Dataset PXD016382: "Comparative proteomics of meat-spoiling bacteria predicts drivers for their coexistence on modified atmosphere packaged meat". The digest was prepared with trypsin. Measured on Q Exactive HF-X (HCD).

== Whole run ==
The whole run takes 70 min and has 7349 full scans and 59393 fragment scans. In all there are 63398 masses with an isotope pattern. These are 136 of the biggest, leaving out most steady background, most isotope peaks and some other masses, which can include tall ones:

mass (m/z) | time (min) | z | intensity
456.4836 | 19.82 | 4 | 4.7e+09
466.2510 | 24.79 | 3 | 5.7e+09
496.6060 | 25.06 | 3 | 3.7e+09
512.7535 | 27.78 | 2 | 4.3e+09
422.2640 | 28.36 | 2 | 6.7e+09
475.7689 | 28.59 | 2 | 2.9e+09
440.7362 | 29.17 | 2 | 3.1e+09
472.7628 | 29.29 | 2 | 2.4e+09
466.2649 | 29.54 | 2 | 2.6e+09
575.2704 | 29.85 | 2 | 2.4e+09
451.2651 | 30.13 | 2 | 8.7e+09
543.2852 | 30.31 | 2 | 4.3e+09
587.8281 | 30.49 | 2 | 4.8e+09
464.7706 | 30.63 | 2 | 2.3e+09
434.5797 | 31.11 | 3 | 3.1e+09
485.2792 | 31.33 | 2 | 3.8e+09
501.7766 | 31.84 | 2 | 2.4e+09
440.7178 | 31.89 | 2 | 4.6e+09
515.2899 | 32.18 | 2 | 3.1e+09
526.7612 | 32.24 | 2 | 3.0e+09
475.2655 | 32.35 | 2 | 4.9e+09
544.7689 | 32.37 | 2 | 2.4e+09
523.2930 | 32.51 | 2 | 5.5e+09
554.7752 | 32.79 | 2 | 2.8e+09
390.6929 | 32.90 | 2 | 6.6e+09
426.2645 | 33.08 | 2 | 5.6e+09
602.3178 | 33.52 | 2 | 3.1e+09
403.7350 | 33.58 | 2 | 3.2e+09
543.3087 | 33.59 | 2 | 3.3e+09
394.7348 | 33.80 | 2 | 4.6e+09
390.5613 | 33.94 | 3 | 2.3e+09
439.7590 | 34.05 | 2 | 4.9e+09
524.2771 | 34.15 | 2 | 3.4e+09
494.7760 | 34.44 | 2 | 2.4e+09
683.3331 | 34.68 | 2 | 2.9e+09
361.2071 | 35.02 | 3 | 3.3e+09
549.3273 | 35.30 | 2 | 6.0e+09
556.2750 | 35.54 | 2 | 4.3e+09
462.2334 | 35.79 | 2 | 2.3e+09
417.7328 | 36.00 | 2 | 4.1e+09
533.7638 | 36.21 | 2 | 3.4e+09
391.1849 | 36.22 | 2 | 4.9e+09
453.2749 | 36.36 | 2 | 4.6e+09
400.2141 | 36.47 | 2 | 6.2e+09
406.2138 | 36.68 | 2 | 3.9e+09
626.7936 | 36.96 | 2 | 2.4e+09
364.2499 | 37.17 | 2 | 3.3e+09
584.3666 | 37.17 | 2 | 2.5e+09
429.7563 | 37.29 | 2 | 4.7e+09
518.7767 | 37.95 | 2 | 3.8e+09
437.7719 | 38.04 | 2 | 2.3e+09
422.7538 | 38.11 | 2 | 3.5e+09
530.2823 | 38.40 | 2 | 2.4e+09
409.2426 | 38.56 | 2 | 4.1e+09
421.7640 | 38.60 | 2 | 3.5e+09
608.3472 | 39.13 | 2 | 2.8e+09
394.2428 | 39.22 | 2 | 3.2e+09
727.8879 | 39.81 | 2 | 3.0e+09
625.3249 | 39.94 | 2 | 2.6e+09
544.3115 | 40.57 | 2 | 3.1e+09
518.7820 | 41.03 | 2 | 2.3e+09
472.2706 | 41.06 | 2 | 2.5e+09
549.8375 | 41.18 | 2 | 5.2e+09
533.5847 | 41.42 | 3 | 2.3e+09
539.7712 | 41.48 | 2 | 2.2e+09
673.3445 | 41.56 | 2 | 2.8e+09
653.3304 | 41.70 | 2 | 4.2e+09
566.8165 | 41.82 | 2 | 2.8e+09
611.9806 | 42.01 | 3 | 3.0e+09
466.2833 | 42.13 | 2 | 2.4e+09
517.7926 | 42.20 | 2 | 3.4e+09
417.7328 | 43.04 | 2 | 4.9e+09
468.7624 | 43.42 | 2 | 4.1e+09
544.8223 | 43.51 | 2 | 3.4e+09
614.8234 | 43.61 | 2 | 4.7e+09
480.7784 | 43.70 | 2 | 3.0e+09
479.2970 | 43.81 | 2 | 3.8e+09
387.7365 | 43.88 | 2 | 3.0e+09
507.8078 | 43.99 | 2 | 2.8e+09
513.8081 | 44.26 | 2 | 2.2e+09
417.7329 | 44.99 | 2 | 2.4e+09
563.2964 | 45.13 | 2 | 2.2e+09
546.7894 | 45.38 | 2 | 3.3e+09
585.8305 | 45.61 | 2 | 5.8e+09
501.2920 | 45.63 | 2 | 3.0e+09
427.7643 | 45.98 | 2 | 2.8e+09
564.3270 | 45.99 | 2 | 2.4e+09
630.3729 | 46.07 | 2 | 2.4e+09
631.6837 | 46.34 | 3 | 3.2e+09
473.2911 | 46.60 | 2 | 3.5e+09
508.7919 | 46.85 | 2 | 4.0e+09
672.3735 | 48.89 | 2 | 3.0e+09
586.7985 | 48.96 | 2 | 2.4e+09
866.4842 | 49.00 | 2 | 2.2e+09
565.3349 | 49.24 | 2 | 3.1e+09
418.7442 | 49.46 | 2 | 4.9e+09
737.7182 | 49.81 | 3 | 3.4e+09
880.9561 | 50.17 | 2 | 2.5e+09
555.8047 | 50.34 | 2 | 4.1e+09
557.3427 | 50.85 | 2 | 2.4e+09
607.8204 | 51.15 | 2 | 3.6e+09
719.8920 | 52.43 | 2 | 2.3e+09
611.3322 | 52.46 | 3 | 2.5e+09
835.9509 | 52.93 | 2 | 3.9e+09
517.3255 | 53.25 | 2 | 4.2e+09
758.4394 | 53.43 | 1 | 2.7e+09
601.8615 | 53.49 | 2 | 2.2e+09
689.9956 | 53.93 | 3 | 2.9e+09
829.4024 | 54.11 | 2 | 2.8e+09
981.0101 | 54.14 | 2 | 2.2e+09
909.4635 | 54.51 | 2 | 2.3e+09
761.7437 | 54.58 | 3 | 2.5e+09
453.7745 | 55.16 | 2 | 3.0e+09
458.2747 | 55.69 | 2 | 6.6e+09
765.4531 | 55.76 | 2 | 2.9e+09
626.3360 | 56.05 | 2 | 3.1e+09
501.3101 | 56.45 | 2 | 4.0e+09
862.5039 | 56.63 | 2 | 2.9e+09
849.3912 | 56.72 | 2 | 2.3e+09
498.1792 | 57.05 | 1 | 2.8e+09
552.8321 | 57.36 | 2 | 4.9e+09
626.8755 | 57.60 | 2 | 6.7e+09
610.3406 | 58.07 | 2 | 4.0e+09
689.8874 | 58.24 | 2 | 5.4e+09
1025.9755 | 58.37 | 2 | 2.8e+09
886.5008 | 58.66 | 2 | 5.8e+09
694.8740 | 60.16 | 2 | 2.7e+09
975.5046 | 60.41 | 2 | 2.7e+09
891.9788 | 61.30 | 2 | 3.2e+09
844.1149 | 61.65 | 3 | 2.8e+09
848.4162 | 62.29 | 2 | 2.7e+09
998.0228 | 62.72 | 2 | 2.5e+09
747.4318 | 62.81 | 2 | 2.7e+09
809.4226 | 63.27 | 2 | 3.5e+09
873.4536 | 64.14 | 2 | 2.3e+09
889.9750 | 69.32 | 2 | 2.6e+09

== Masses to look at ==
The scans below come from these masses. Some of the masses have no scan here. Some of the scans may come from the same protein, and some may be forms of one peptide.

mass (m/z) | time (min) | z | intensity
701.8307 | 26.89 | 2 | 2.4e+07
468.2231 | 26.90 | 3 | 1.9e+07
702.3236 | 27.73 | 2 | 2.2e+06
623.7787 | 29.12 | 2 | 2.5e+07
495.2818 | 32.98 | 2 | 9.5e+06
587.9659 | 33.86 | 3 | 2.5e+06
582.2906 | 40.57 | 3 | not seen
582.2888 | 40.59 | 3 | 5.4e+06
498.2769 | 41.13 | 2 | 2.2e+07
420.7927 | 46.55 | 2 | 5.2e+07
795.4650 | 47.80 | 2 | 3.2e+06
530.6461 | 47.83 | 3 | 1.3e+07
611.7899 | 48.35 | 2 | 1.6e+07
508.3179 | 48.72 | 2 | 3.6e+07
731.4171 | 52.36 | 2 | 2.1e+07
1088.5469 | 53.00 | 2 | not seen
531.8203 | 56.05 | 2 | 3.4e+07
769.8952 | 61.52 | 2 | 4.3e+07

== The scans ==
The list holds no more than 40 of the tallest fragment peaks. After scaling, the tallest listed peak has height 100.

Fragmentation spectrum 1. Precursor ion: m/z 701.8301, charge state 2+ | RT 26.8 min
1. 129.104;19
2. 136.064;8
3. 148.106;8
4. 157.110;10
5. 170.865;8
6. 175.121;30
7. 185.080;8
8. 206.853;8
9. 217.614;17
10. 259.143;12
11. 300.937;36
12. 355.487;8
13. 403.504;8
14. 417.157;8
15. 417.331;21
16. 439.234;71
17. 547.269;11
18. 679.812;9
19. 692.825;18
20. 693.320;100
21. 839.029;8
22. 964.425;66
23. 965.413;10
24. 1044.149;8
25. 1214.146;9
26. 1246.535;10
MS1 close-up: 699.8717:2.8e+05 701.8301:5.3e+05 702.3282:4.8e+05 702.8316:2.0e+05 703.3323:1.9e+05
Matched peaks:
  157.11 y1-H2O+
  175.12 y1+
  259.14 y2-NH3+
  439.23 y3+
  547.27 b4+
  692.83 precursor-H2O++
  693.32 precursor-NH3++
  964.43 b8+
Rank 1: RFNETNSDYTR (prob. 90%)
Source protein: UvrABC system protein A (uvrA, A0A9Q3SZ75)

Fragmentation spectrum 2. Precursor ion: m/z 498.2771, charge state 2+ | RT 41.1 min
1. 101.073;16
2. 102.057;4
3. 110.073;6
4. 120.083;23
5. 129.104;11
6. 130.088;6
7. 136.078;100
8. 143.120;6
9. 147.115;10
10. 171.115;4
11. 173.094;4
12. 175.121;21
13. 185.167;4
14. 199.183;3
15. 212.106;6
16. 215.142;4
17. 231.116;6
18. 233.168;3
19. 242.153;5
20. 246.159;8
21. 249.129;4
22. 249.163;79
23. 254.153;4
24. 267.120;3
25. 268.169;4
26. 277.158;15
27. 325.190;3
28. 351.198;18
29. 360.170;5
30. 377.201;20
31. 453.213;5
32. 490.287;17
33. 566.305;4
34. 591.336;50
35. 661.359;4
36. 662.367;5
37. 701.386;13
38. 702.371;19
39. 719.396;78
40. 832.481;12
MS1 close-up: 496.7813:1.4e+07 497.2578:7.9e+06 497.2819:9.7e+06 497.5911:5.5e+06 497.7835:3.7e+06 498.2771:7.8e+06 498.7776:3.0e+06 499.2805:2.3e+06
Matched peaks:
  101.07 immonium Q
  136.08 immonium Y
  175.12 y1+
  215.14 int. TI
  242.15 int. LQ
  246.16 y2+
  249.16 a2+
  277.16 b2+
  351.20 y6-H2O++
  377.20 y3+
  490.29 y4+
  591.34 y5+
  701.39 y6-H2O+
  702.37 y6-NH3+
  719.40 y6+
  832.48 y7+
Rank 1: YLQTIMAR (prob. 99%)
Source protein: UvrABC system protein A (uvrA, A0A9Q3SZ75)

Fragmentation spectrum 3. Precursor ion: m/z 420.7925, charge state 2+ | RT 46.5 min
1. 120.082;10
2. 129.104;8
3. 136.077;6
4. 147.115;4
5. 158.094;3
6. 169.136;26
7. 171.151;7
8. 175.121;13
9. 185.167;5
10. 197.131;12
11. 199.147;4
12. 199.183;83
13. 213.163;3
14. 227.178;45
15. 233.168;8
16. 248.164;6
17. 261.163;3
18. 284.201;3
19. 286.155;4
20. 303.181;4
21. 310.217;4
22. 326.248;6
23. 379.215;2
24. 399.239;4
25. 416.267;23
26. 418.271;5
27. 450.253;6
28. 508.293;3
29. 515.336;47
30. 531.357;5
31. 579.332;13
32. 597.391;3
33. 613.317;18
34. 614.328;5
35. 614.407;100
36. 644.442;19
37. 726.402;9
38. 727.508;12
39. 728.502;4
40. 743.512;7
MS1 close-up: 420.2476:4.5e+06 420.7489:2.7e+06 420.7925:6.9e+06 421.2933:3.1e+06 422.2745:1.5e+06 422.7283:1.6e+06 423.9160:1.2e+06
Matched peaks:
  158.09 y1-NH3+
  171.15 int. VV-CO
  175.12 y1+
  185.17 int. LV-CO
  199.15 int. VV
  199.18 a2+
  213.16 int. LV
  227.18 b2+
  286.16 y2-NH3+
  303.18 y2+
  326.25 b3+
  399.24 y3-NH3+
  416.27 y3+
  515.34 y4+
  614.41 y5+
Rank 1: LLVVLQR (prob. 99%)
Source protein: UvrABC system protein A (uvrA, A0A9Q3SZ75)
Probable second peptide in the scan: LLYAFGR/2 at m/z 420.25, with y3+ 379.22, y4+ 450.25, y5+ 613.32, y6+ 726.40

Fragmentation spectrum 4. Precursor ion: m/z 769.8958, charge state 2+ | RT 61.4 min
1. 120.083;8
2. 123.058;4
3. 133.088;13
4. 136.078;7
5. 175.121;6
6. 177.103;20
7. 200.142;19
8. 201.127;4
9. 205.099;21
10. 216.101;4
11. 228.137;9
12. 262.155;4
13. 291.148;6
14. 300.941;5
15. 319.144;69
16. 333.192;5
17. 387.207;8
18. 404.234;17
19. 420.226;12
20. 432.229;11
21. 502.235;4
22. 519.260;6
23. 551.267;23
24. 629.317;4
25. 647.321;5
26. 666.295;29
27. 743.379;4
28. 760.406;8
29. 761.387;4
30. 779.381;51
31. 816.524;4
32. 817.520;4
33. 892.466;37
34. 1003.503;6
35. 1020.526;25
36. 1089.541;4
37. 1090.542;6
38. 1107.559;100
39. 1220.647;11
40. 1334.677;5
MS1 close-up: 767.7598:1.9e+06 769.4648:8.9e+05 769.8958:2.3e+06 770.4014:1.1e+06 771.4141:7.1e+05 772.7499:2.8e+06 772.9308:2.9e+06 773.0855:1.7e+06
Matched peaks:
  120.08 immonium F
  175.12 y1+
  177.10 a2+
  200.14 int. NI-CO
  201.13 int. IS
  205.10 b2+
  216.10 int. SQ
  228.14 int. NI
  262.16 y2+
  291.15 a3+
  319.14 b3+
  333.19 y3+
  404.23 a4+
  420.23 y4+
  432.23 b4+
  502.24 b5-NH3+
  519.26 b5+
  551.27 y5+
  629.32 b6-H2O+
  647.32 b6+
  666.30 y6+
  743.38 b7-NH3+
  760.41 b7+
  761.39 precursor-NH3++
  779.38 y7+
  892.47 y8+
  1003.50 y9-NH3+
  1020.53 y9+
  1089.54 y10-H2O+
  1090.54 y10-NH3+
  1107.56 y10+
  1220.65 y11+
  1334.68 y12+
Rank 1: GFNISQILDMSASR (prob. 99%)
Source protein: UvrABC system protein A (uvrA, A0A9Q3SZ75)

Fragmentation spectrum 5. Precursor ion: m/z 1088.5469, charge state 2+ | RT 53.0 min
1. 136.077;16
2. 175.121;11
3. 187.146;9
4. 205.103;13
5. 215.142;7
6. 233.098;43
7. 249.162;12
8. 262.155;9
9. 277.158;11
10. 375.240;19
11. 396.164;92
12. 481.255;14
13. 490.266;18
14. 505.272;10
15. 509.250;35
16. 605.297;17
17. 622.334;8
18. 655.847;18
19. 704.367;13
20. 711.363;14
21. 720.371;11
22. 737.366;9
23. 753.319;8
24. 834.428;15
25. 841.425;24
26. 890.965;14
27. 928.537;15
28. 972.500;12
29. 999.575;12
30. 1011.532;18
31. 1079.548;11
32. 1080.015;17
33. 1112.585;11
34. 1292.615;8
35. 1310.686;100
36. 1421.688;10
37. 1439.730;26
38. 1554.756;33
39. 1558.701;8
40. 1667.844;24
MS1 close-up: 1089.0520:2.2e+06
Matched peaks:
  136.08 immonium Y
  175.12 y1+
  205.10 a2+
  233.10 b2+
  249.16 int. YI-CO
  262.16 y2+
  277.16 int. YI
  375.24 y3+
  396.16 b3+
  481.26 a4+
  490.27 y4+
  505.27 int. YILD
  509.25 b4+
  605.30 y5+
  622.33 b5+
  655.85 y12++
  704.37 y6+
  711.36 y13-H2O++
  720.37 y13++
  737.37 b6+
  834.43 y15++
  841.43 y7+
  890.97 y16++
  972.50 y17++
  1011.53 y9+
  1079.55 precursor-H2O++
  1112.59 y10+
  1310.69 y12+
  1439.73 y13+
  1554.76 y14+
  1667.84 y15+
Rank 1: TMYILDEPTTGLHVDDISR (prob. 99%)
Source protein: UvrABC system protein A (uvrA, A0A9Q3SZ75)

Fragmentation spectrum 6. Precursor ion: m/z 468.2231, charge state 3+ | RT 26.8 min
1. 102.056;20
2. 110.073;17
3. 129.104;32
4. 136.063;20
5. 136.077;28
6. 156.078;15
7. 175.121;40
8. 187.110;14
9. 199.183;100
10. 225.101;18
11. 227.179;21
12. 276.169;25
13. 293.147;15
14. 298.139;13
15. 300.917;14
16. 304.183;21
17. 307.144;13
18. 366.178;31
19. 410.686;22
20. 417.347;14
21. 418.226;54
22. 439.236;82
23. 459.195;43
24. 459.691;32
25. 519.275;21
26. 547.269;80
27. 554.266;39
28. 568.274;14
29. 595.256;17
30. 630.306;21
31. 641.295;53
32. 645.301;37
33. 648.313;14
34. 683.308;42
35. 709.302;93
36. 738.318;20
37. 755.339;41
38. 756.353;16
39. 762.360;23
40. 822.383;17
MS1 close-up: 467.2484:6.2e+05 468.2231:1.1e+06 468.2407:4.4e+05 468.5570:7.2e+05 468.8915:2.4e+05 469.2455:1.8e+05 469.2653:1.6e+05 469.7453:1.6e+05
The same neutral mass as scan 1, in a different charge state and at about the same time. Shared peaks include that scan's b4+, y1+ and y3+.
Matched peaks:
  102.06 immonium E
  136.08 immonium Y
  175.12 y1+
  276.17 y2+
  304.18 b2+
  418.23 b3+
  439.24 y3+
  519.28 a4+
  547.27 b4+
  554.27 y4+
  630.31 b5-H2O+
  641.30 y5+
  648.31 b5+
  738.32 y6-NH3+
  755.34 y6+
  762.36 b6+
Rank 1: RFNETNSDYTR (prob. 99%)
Source protein: UvrABC system protein A (uvrA, A0A9Q3SZ75)

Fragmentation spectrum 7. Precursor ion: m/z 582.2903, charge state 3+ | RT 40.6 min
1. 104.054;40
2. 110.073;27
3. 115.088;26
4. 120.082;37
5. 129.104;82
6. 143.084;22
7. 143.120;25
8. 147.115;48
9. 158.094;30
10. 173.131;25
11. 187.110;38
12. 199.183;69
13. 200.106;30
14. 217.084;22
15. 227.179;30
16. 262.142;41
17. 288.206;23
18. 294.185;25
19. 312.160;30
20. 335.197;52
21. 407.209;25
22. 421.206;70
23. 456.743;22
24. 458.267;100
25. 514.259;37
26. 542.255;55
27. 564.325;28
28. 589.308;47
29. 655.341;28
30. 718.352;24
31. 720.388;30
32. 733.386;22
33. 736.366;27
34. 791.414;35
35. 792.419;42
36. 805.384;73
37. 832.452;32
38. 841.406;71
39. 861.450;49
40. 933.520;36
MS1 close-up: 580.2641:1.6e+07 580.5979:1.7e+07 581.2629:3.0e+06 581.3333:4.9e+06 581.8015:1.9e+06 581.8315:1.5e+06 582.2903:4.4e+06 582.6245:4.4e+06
Matched peaks:
  104.05 immonium M
  110.07 immonium H
  129.10 y1-H2O+
  147.12 y1+
  187.11 int. VS
  217.08 int. SE
  262.14 y2+
  312.16 int. PVD
  421.21 b8++
  458.27 y4+
  514.26 b10++
  542.26 b5+
  589.31 y5+
  655.34 b6+
  718.35 y6+
  805.38 y7+
  841.41 b8+
Rank 1: IN[Ammonia-loss]GHHIGEVSEMPVDK (prob. 70%)
Source protein: UvrABC system protein A (uvrA, A0A9Q3SZ75), if the peptide is right

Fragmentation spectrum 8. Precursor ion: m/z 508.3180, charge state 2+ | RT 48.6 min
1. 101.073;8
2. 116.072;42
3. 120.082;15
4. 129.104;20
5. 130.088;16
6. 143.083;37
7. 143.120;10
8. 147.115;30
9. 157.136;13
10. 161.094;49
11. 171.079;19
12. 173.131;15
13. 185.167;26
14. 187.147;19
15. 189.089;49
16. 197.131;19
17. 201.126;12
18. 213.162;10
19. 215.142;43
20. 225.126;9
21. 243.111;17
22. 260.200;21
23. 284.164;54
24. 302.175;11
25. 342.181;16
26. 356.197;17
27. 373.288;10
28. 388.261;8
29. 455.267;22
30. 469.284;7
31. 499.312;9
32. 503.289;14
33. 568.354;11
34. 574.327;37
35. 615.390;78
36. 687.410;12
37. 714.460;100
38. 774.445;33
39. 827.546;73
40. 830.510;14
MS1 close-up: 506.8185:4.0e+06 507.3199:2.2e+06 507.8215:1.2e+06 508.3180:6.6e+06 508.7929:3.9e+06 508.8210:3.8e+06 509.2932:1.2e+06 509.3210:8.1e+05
Matched peaks:
  101.07 immonium Q
  129.10 y1-H2O+
  130.09 y1-NH3+
  147.12 y1+
  161.09 a2+
  171.08 b2-H2O+
  185.17 int. LV-CO
  187.15 int. TL-CO
  189.09 b2+
  197.13 int. TL-H2O
  213.16 int. LV
  215.14 int. TL
  243.11 int. NQ
  260.20 y2+
  284.16 b3-H2O+
  302.18 b3+
  342.18 int. VNQ
  356.20 int. NQI
  373.29 y3+
  455.27 int. LVNQ
  469.28 int. NQIL
  499.31 precursor-H2O++
  615.39 y5+
  714.46 y6+
  827.55 y7+
Rank 1: STLVNQILK (prob. 99%)
Source protein: UvrABC system protein A (uvrA, A0A9Q3SZ75)
Probable second peptide in the scan: ELSLADLQK/2 at m/z 508.79, with y3+ 388.26, y4+ 503.29, y5+ 574.33, y6+ 687.41, y7+ 774.45

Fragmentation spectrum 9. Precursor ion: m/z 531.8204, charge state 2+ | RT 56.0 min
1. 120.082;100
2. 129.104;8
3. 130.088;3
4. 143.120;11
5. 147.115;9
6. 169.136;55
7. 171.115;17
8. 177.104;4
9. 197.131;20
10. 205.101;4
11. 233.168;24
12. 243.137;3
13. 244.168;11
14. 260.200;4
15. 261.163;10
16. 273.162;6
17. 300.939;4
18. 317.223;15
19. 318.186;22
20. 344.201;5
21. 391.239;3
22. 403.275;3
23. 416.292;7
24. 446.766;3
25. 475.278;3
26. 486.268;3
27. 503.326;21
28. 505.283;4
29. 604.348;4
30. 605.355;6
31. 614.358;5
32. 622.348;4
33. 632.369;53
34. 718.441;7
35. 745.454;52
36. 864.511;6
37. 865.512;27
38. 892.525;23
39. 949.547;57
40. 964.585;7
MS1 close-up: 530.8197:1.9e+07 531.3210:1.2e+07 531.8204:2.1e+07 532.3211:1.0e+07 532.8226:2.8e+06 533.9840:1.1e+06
Matched peaks:
  120.08 immonium F
  129.10 y1-H2O+
  130.09 y1-NH3+
  143.12 a2+
  147.12 y1+
  171.12 b2+
  177.10 int. GF-CO
  205.10 int. GF
  233.17 int. FL-CO
  243.14 int. LE
  260.20 y2+
  261.16 int. FL
  317.22 y3+
  318.19 b3+
  416.29 y4+
  446.77 y8++
  475.28 y9++
  503.33 y5+
  614.36 y6-H2O+
  632.37 y6+
  745.45 y7+
  892.53 y8+
  949.55 y9+
Rank 1: LGFLESVGLK (prob. 99%)
Source protein: UvrABC system protein A (uvrA, A0A9Q3SZ75)

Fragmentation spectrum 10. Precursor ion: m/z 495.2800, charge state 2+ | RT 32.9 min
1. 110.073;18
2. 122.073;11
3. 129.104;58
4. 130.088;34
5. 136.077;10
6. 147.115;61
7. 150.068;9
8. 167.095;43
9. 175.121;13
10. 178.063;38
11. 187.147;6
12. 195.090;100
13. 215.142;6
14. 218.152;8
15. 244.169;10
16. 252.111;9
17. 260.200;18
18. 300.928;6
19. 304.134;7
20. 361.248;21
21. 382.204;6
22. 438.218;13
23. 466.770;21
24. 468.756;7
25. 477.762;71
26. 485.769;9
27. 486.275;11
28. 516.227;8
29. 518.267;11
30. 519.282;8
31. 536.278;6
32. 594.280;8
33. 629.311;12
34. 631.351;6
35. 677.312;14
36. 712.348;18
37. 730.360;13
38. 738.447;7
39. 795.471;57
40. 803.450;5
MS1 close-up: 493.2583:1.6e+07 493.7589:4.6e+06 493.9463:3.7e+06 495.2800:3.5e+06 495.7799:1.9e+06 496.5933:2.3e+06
Matched peaks:
  110.07 immonium H
  129.10 y1-H2O+
  130.09 y1-NH3+
  136.08 immonium Y
  147.12 y1+
  167.10 a2+
  187.15 int. IT-CO
  195.09 b2+
  215.14 int. IT
  252.11 b3+
  260.20 y2+
  361.25 y3+
  466.77 y8++
  486.28 precursor-H2O++
  516.23 b5+
  629.31 b6+
  712.35 b7-H2O+
  730.36 b7+
  738.45 y6+
  795.47 y7+
Rank 1: GHGTYITIK (prob. 99%)
Source protein: UvrABC system protein A (uvrA, A0A9Q3SZ75)

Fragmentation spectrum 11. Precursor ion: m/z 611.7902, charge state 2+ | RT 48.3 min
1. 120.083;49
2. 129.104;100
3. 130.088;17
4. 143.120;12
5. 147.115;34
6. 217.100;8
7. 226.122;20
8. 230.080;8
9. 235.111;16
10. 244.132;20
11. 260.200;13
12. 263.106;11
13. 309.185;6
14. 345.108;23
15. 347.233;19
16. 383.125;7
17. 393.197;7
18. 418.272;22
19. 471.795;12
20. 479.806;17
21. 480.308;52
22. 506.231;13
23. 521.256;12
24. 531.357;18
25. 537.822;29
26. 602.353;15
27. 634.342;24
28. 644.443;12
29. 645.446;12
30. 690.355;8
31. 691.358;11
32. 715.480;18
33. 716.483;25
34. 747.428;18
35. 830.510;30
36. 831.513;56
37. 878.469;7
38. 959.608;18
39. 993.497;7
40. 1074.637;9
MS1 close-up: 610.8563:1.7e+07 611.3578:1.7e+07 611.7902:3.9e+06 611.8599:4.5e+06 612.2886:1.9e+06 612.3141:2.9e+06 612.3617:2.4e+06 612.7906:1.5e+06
Matched peaks:
  230.08 b2+
  345.11 b3+
  393.20 y3+
  521.26 y4+
  634.34 y5+
  747.43 y6+
  878.47 y7+
  993.50 y8+
Rank 1: DNDMLLQSMR (prob. 90%)
Source protein: UvrABC system protein A (uvrA, A0A9Q3SZ75)

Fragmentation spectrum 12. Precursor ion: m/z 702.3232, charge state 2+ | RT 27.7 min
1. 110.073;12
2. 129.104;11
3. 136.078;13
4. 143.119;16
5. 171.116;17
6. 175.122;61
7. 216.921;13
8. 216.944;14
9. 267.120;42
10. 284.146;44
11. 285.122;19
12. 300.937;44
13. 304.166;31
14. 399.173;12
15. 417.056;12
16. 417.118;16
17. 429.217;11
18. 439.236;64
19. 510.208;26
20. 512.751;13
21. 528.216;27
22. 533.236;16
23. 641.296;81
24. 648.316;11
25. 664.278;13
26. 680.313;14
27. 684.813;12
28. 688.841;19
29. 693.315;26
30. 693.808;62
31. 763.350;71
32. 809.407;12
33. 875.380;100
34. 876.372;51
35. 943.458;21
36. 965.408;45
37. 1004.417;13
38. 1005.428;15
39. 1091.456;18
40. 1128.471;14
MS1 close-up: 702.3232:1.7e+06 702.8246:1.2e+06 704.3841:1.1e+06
Against scan 6, this peptide measures about 0.98 Da heavier. Recurring here: that scan's b5+, y1+, y3+ and y5+. Shifted by that mass: scan 6's b6+ to 763.35.
Matched peaks:
  136.08 immonium Y
  175.12 y1+
  439.24 y3+
  641.30 y5+
  648.32 b5+
  693.32 precursor-H2O++
  693.81 precursor-NH3++
  763.35 b6+
  965.41 b8+
  1128.47 b9+
Rank 1: RFNETN[Deamidated]SDYTR (prob. 99%)
Source protein: UvrABC system protein A (uvrA, A0A9Q3SZ75)

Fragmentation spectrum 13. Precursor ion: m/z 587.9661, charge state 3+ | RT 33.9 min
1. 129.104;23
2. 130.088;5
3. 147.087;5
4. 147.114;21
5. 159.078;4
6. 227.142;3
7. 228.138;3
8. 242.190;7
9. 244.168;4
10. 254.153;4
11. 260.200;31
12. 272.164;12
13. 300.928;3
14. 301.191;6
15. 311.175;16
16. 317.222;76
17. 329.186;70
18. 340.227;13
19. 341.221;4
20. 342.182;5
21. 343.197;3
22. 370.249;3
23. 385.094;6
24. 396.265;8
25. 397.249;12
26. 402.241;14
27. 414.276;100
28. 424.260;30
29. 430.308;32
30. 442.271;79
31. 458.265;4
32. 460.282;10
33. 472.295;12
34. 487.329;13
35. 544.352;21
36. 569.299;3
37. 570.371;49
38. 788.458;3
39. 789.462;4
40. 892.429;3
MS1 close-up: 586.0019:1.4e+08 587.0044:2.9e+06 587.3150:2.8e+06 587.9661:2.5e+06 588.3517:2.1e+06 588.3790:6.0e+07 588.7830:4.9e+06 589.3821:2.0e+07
Matched peaks:
  129.10 y1-H2O+
  130.09 y1-NH3+
  147.11 y1+
  228.14 b2+
  343.20 y3-H2O+
  458.27 y4+
Rank 1: INGHHIGEVSEMPVDK (prob. 30%)
Source protein: UvrABC system protein A (uvrA, A0A9Q3SZ75), if the peptide is right

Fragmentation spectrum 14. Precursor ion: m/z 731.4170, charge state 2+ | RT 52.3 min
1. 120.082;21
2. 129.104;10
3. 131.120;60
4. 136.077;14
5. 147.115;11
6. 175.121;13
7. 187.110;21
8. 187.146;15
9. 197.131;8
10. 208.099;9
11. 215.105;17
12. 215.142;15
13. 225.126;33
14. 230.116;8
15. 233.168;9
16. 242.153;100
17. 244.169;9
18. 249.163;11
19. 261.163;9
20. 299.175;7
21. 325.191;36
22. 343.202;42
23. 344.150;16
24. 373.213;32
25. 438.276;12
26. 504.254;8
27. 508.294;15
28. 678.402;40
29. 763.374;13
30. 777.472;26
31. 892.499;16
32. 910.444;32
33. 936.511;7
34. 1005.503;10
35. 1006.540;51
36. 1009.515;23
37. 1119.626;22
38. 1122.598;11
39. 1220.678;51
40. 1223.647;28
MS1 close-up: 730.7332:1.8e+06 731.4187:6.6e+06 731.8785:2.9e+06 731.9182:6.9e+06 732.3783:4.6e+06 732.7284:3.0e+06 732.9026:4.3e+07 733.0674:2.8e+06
Matched peaks:
  136.08 immonium Y
  175.12 y1+
  187.11 int. DV-CO
  187.15 int. TI-CO
  197.13 int. TI-H2O
  215.11 int. DV
  215.14 int. TI
  225.13 b2-NH3+
  230.12 int. QT
  242.15 b2+
  325.19 b3-H2O+
  343.20 b3+
  438.28 b4-H2O+
  508.29 y4+
  678.40 y6+
  777.47 y7+
  892.50 y8+
  1006.54 y9+
  1119.63 y10+
  1220.68 y11+
Rank 1: LQTINDVGLGYIR (prob. 99%)
Source protein: UvrABC system protein A (uvrA, A0A9Q3SZ75)

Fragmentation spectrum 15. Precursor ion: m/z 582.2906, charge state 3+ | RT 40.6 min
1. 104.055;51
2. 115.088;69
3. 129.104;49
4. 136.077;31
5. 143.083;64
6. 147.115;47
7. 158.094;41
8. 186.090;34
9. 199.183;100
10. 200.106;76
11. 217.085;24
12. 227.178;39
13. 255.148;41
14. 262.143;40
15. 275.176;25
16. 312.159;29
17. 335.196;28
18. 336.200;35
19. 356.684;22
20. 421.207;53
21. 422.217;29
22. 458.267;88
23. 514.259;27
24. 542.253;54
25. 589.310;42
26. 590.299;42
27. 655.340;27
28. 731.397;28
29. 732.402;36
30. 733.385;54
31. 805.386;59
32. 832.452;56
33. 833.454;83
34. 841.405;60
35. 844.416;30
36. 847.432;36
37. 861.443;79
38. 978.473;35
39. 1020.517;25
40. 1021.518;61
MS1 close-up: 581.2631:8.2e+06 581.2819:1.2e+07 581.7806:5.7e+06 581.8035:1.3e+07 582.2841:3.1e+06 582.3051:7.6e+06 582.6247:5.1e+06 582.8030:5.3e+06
Matched peaks:
  104.06 immonium M
  129.10 y1-H2O+
  147.12 y1+
  262.14 y2+
  312.16 int. PVD
  356.68 b7++
  421.21 b8++
  458.27 y4+
  514.26 b10++
  542.25 b5+
  589.31 y5+
  655.34 b6+
  805.39 y7+
  841.41 b8+
Rank 1: IN[Ammonia-loss]GHHIGEVSEMPVDK (prob. 65%)
Source protein: UvrABC system protein A (uvrA, A0A9Q3SZ75), if the peptide is right

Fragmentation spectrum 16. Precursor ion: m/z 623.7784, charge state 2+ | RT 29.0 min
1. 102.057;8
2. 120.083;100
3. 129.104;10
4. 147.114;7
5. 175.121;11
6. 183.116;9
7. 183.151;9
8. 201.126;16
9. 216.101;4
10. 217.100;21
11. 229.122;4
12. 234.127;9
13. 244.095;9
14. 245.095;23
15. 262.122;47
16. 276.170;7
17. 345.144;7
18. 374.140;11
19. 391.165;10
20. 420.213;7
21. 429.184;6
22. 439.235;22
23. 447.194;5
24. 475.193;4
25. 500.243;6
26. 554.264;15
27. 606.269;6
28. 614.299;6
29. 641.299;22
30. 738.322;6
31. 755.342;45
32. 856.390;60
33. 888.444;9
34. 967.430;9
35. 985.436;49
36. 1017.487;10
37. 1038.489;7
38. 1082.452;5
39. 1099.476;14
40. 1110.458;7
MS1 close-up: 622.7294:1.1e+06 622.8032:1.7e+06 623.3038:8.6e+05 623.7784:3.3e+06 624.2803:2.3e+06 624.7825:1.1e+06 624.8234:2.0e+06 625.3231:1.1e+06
Against scan 1, this peptide measures about 156.10 Da lighter. Recurring here: scan 1's y1+ and y3+. Moved by the same mass: that scan's b4+ to 391.17 (b3+ here).
Matched peaks:
  102.06 immonium E
  120.08 immonium F
  175.12 y1+
  216.10 int. TN
  234.13 a2+
  244.10 int. NE
  245.10 b2-NH3+
  262.12 b2+
  276.17 y2+
  345.14 int. NET
  374.14 b3-NH3+
  391.17 b3+
  439.24 y3+
  475.19 b4-NH3+
  554.26 y4+
  641.30 y5+
  755.34 y6+
  856.39 y7+
  967.43 y8-H2O+
  985.44 y8+
  1082.45 y9-NH3+
  1099.48 y9+
Rank 1: FNETNSDYTR (prob. 99%)
Source protein: UvrABC system protein A (uvrA, A0A9Q3SZ75)

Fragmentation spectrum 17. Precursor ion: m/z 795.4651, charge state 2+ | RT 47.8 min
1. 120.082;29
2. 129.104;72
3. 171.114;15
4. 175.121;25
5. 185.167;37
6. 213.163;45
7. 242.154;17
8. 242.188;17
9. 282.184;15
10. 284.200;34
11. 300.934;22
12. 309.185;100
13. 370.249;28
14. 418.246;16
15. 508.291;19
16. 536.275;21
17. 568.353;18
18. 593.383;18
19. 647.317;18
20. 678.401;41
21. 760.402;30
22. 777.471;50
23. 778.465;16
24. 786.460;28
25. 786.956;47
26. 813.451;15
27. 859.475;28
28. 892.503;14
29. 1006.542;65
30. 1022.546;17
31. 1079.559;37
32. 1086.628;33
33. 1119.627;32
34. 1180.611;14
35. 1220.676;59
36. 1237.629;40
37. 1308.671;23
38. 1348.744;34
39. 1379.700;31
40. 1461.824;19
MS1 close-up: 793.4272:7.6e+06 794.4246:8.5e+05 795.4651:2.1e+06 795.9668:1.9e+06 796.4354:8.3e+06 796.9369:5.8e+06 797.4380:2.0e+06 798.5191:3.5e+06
Compared with scan 14, the neutral mass is about 128.10 Da heavier. The peaks in common include scan 14's y1+, y4+, y6+, y7+, y8+, y9+, y10+ and y11+. Shifted by that mass: scan 14's b2+ to 370.25 (b3+ here).
Matched peaks:
  175.12 y1+
  242.19 b2+
  370.25 b3+
  508.29 y4+
  678.40 y6+
  777.47 y7+
  786.46 precursor-H2O++
  786.96 precursor-NH3++
  813.45 b7+
  892.50 y8+
  1006.54 y9+
  1119.63 y10+
  1220.68 y11+
  1348.74 y12+
  1461.82 y13+
Rank 1: KLQTINDVGLGYIR (prob. 99%)
Source protein: UvrABC system protein A (uvrA, A0A9Q3SZ75)
Probable second peptide in the scan: IVAAGTGYVLNDGSVR/2 at m/z 796.44, with b2+ 213.16, b3+ 284.20, y4+ 418.25, y6+ 647.32, y7+ 760.40, y8+ 859.48, y10+ 1079.56, y11+ 1180.61, y12+ 1237.63, y13+ 1308.67, y14+ 1379.70

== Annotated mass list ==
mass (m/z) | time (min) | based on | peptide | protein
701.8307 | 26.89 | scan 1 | RFNETNSDYTR | uvrA
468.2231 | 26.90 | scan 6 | RFNETNSDYTR | uvrA
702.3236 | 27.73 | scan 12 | RFNETN[Deamidated]SDYTR | uvrA
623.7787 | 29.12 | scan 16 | FNETNSDYTR | uvrA
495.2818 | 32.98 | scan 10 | GHGTYITIK | uvrA
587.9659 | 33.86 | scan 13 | INGHHIGEVSEMPVDK (only a guess) | uvrA, if the peptide is right
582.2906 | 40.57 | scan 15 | IN[Ammonia-loss]GHHIGEVSEMPVDK (uncertain) | uvrA, if the peptide is right
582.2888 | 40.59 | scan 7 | IN[Ammonia-loss]GHHIGEVSEMPVDK (uncertain) | uvrA, if the peptide is right
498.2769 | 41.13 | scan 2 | YLQTIMAR | uvrA
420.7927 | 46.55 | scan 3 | LLVVLQR | uvrA
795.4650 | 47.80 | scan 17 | KLQTINDVGLGYIR | uvrA
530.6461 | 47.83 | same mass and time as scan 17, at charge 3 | KLQTINDVGLGYIR | uvrA
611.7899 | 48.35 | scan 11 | DNDMLLQSMR | uvrA
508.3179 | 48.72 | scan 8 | STLVNQILK | uvrA
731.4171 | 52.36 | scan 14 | LQTINDVGLGYIR | uvrA
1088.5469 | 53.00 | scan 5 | TMYILDEPTTGLHVDDISR | uvrA
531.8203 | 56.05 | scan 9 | LGFLESVGLK | uvrA
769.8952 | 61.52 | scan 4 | GFNISQILDMSASR | uvrA

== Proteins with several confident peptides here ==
- Scans 1, 2, 3, 4, 5, 6, 8, 9, 10, 11, 12, 14, 16 and 17: 12 peptides of UvrABC system protein A (uvrA, A0A9Q3SZ75). These scans cover residues 391-401, 474-483, 530-539, 614-622, 653-661, 787-800, 814-827, 857-882 and 940-947 of its 956 residues. Scans 7, 13 and 15 may belong here too.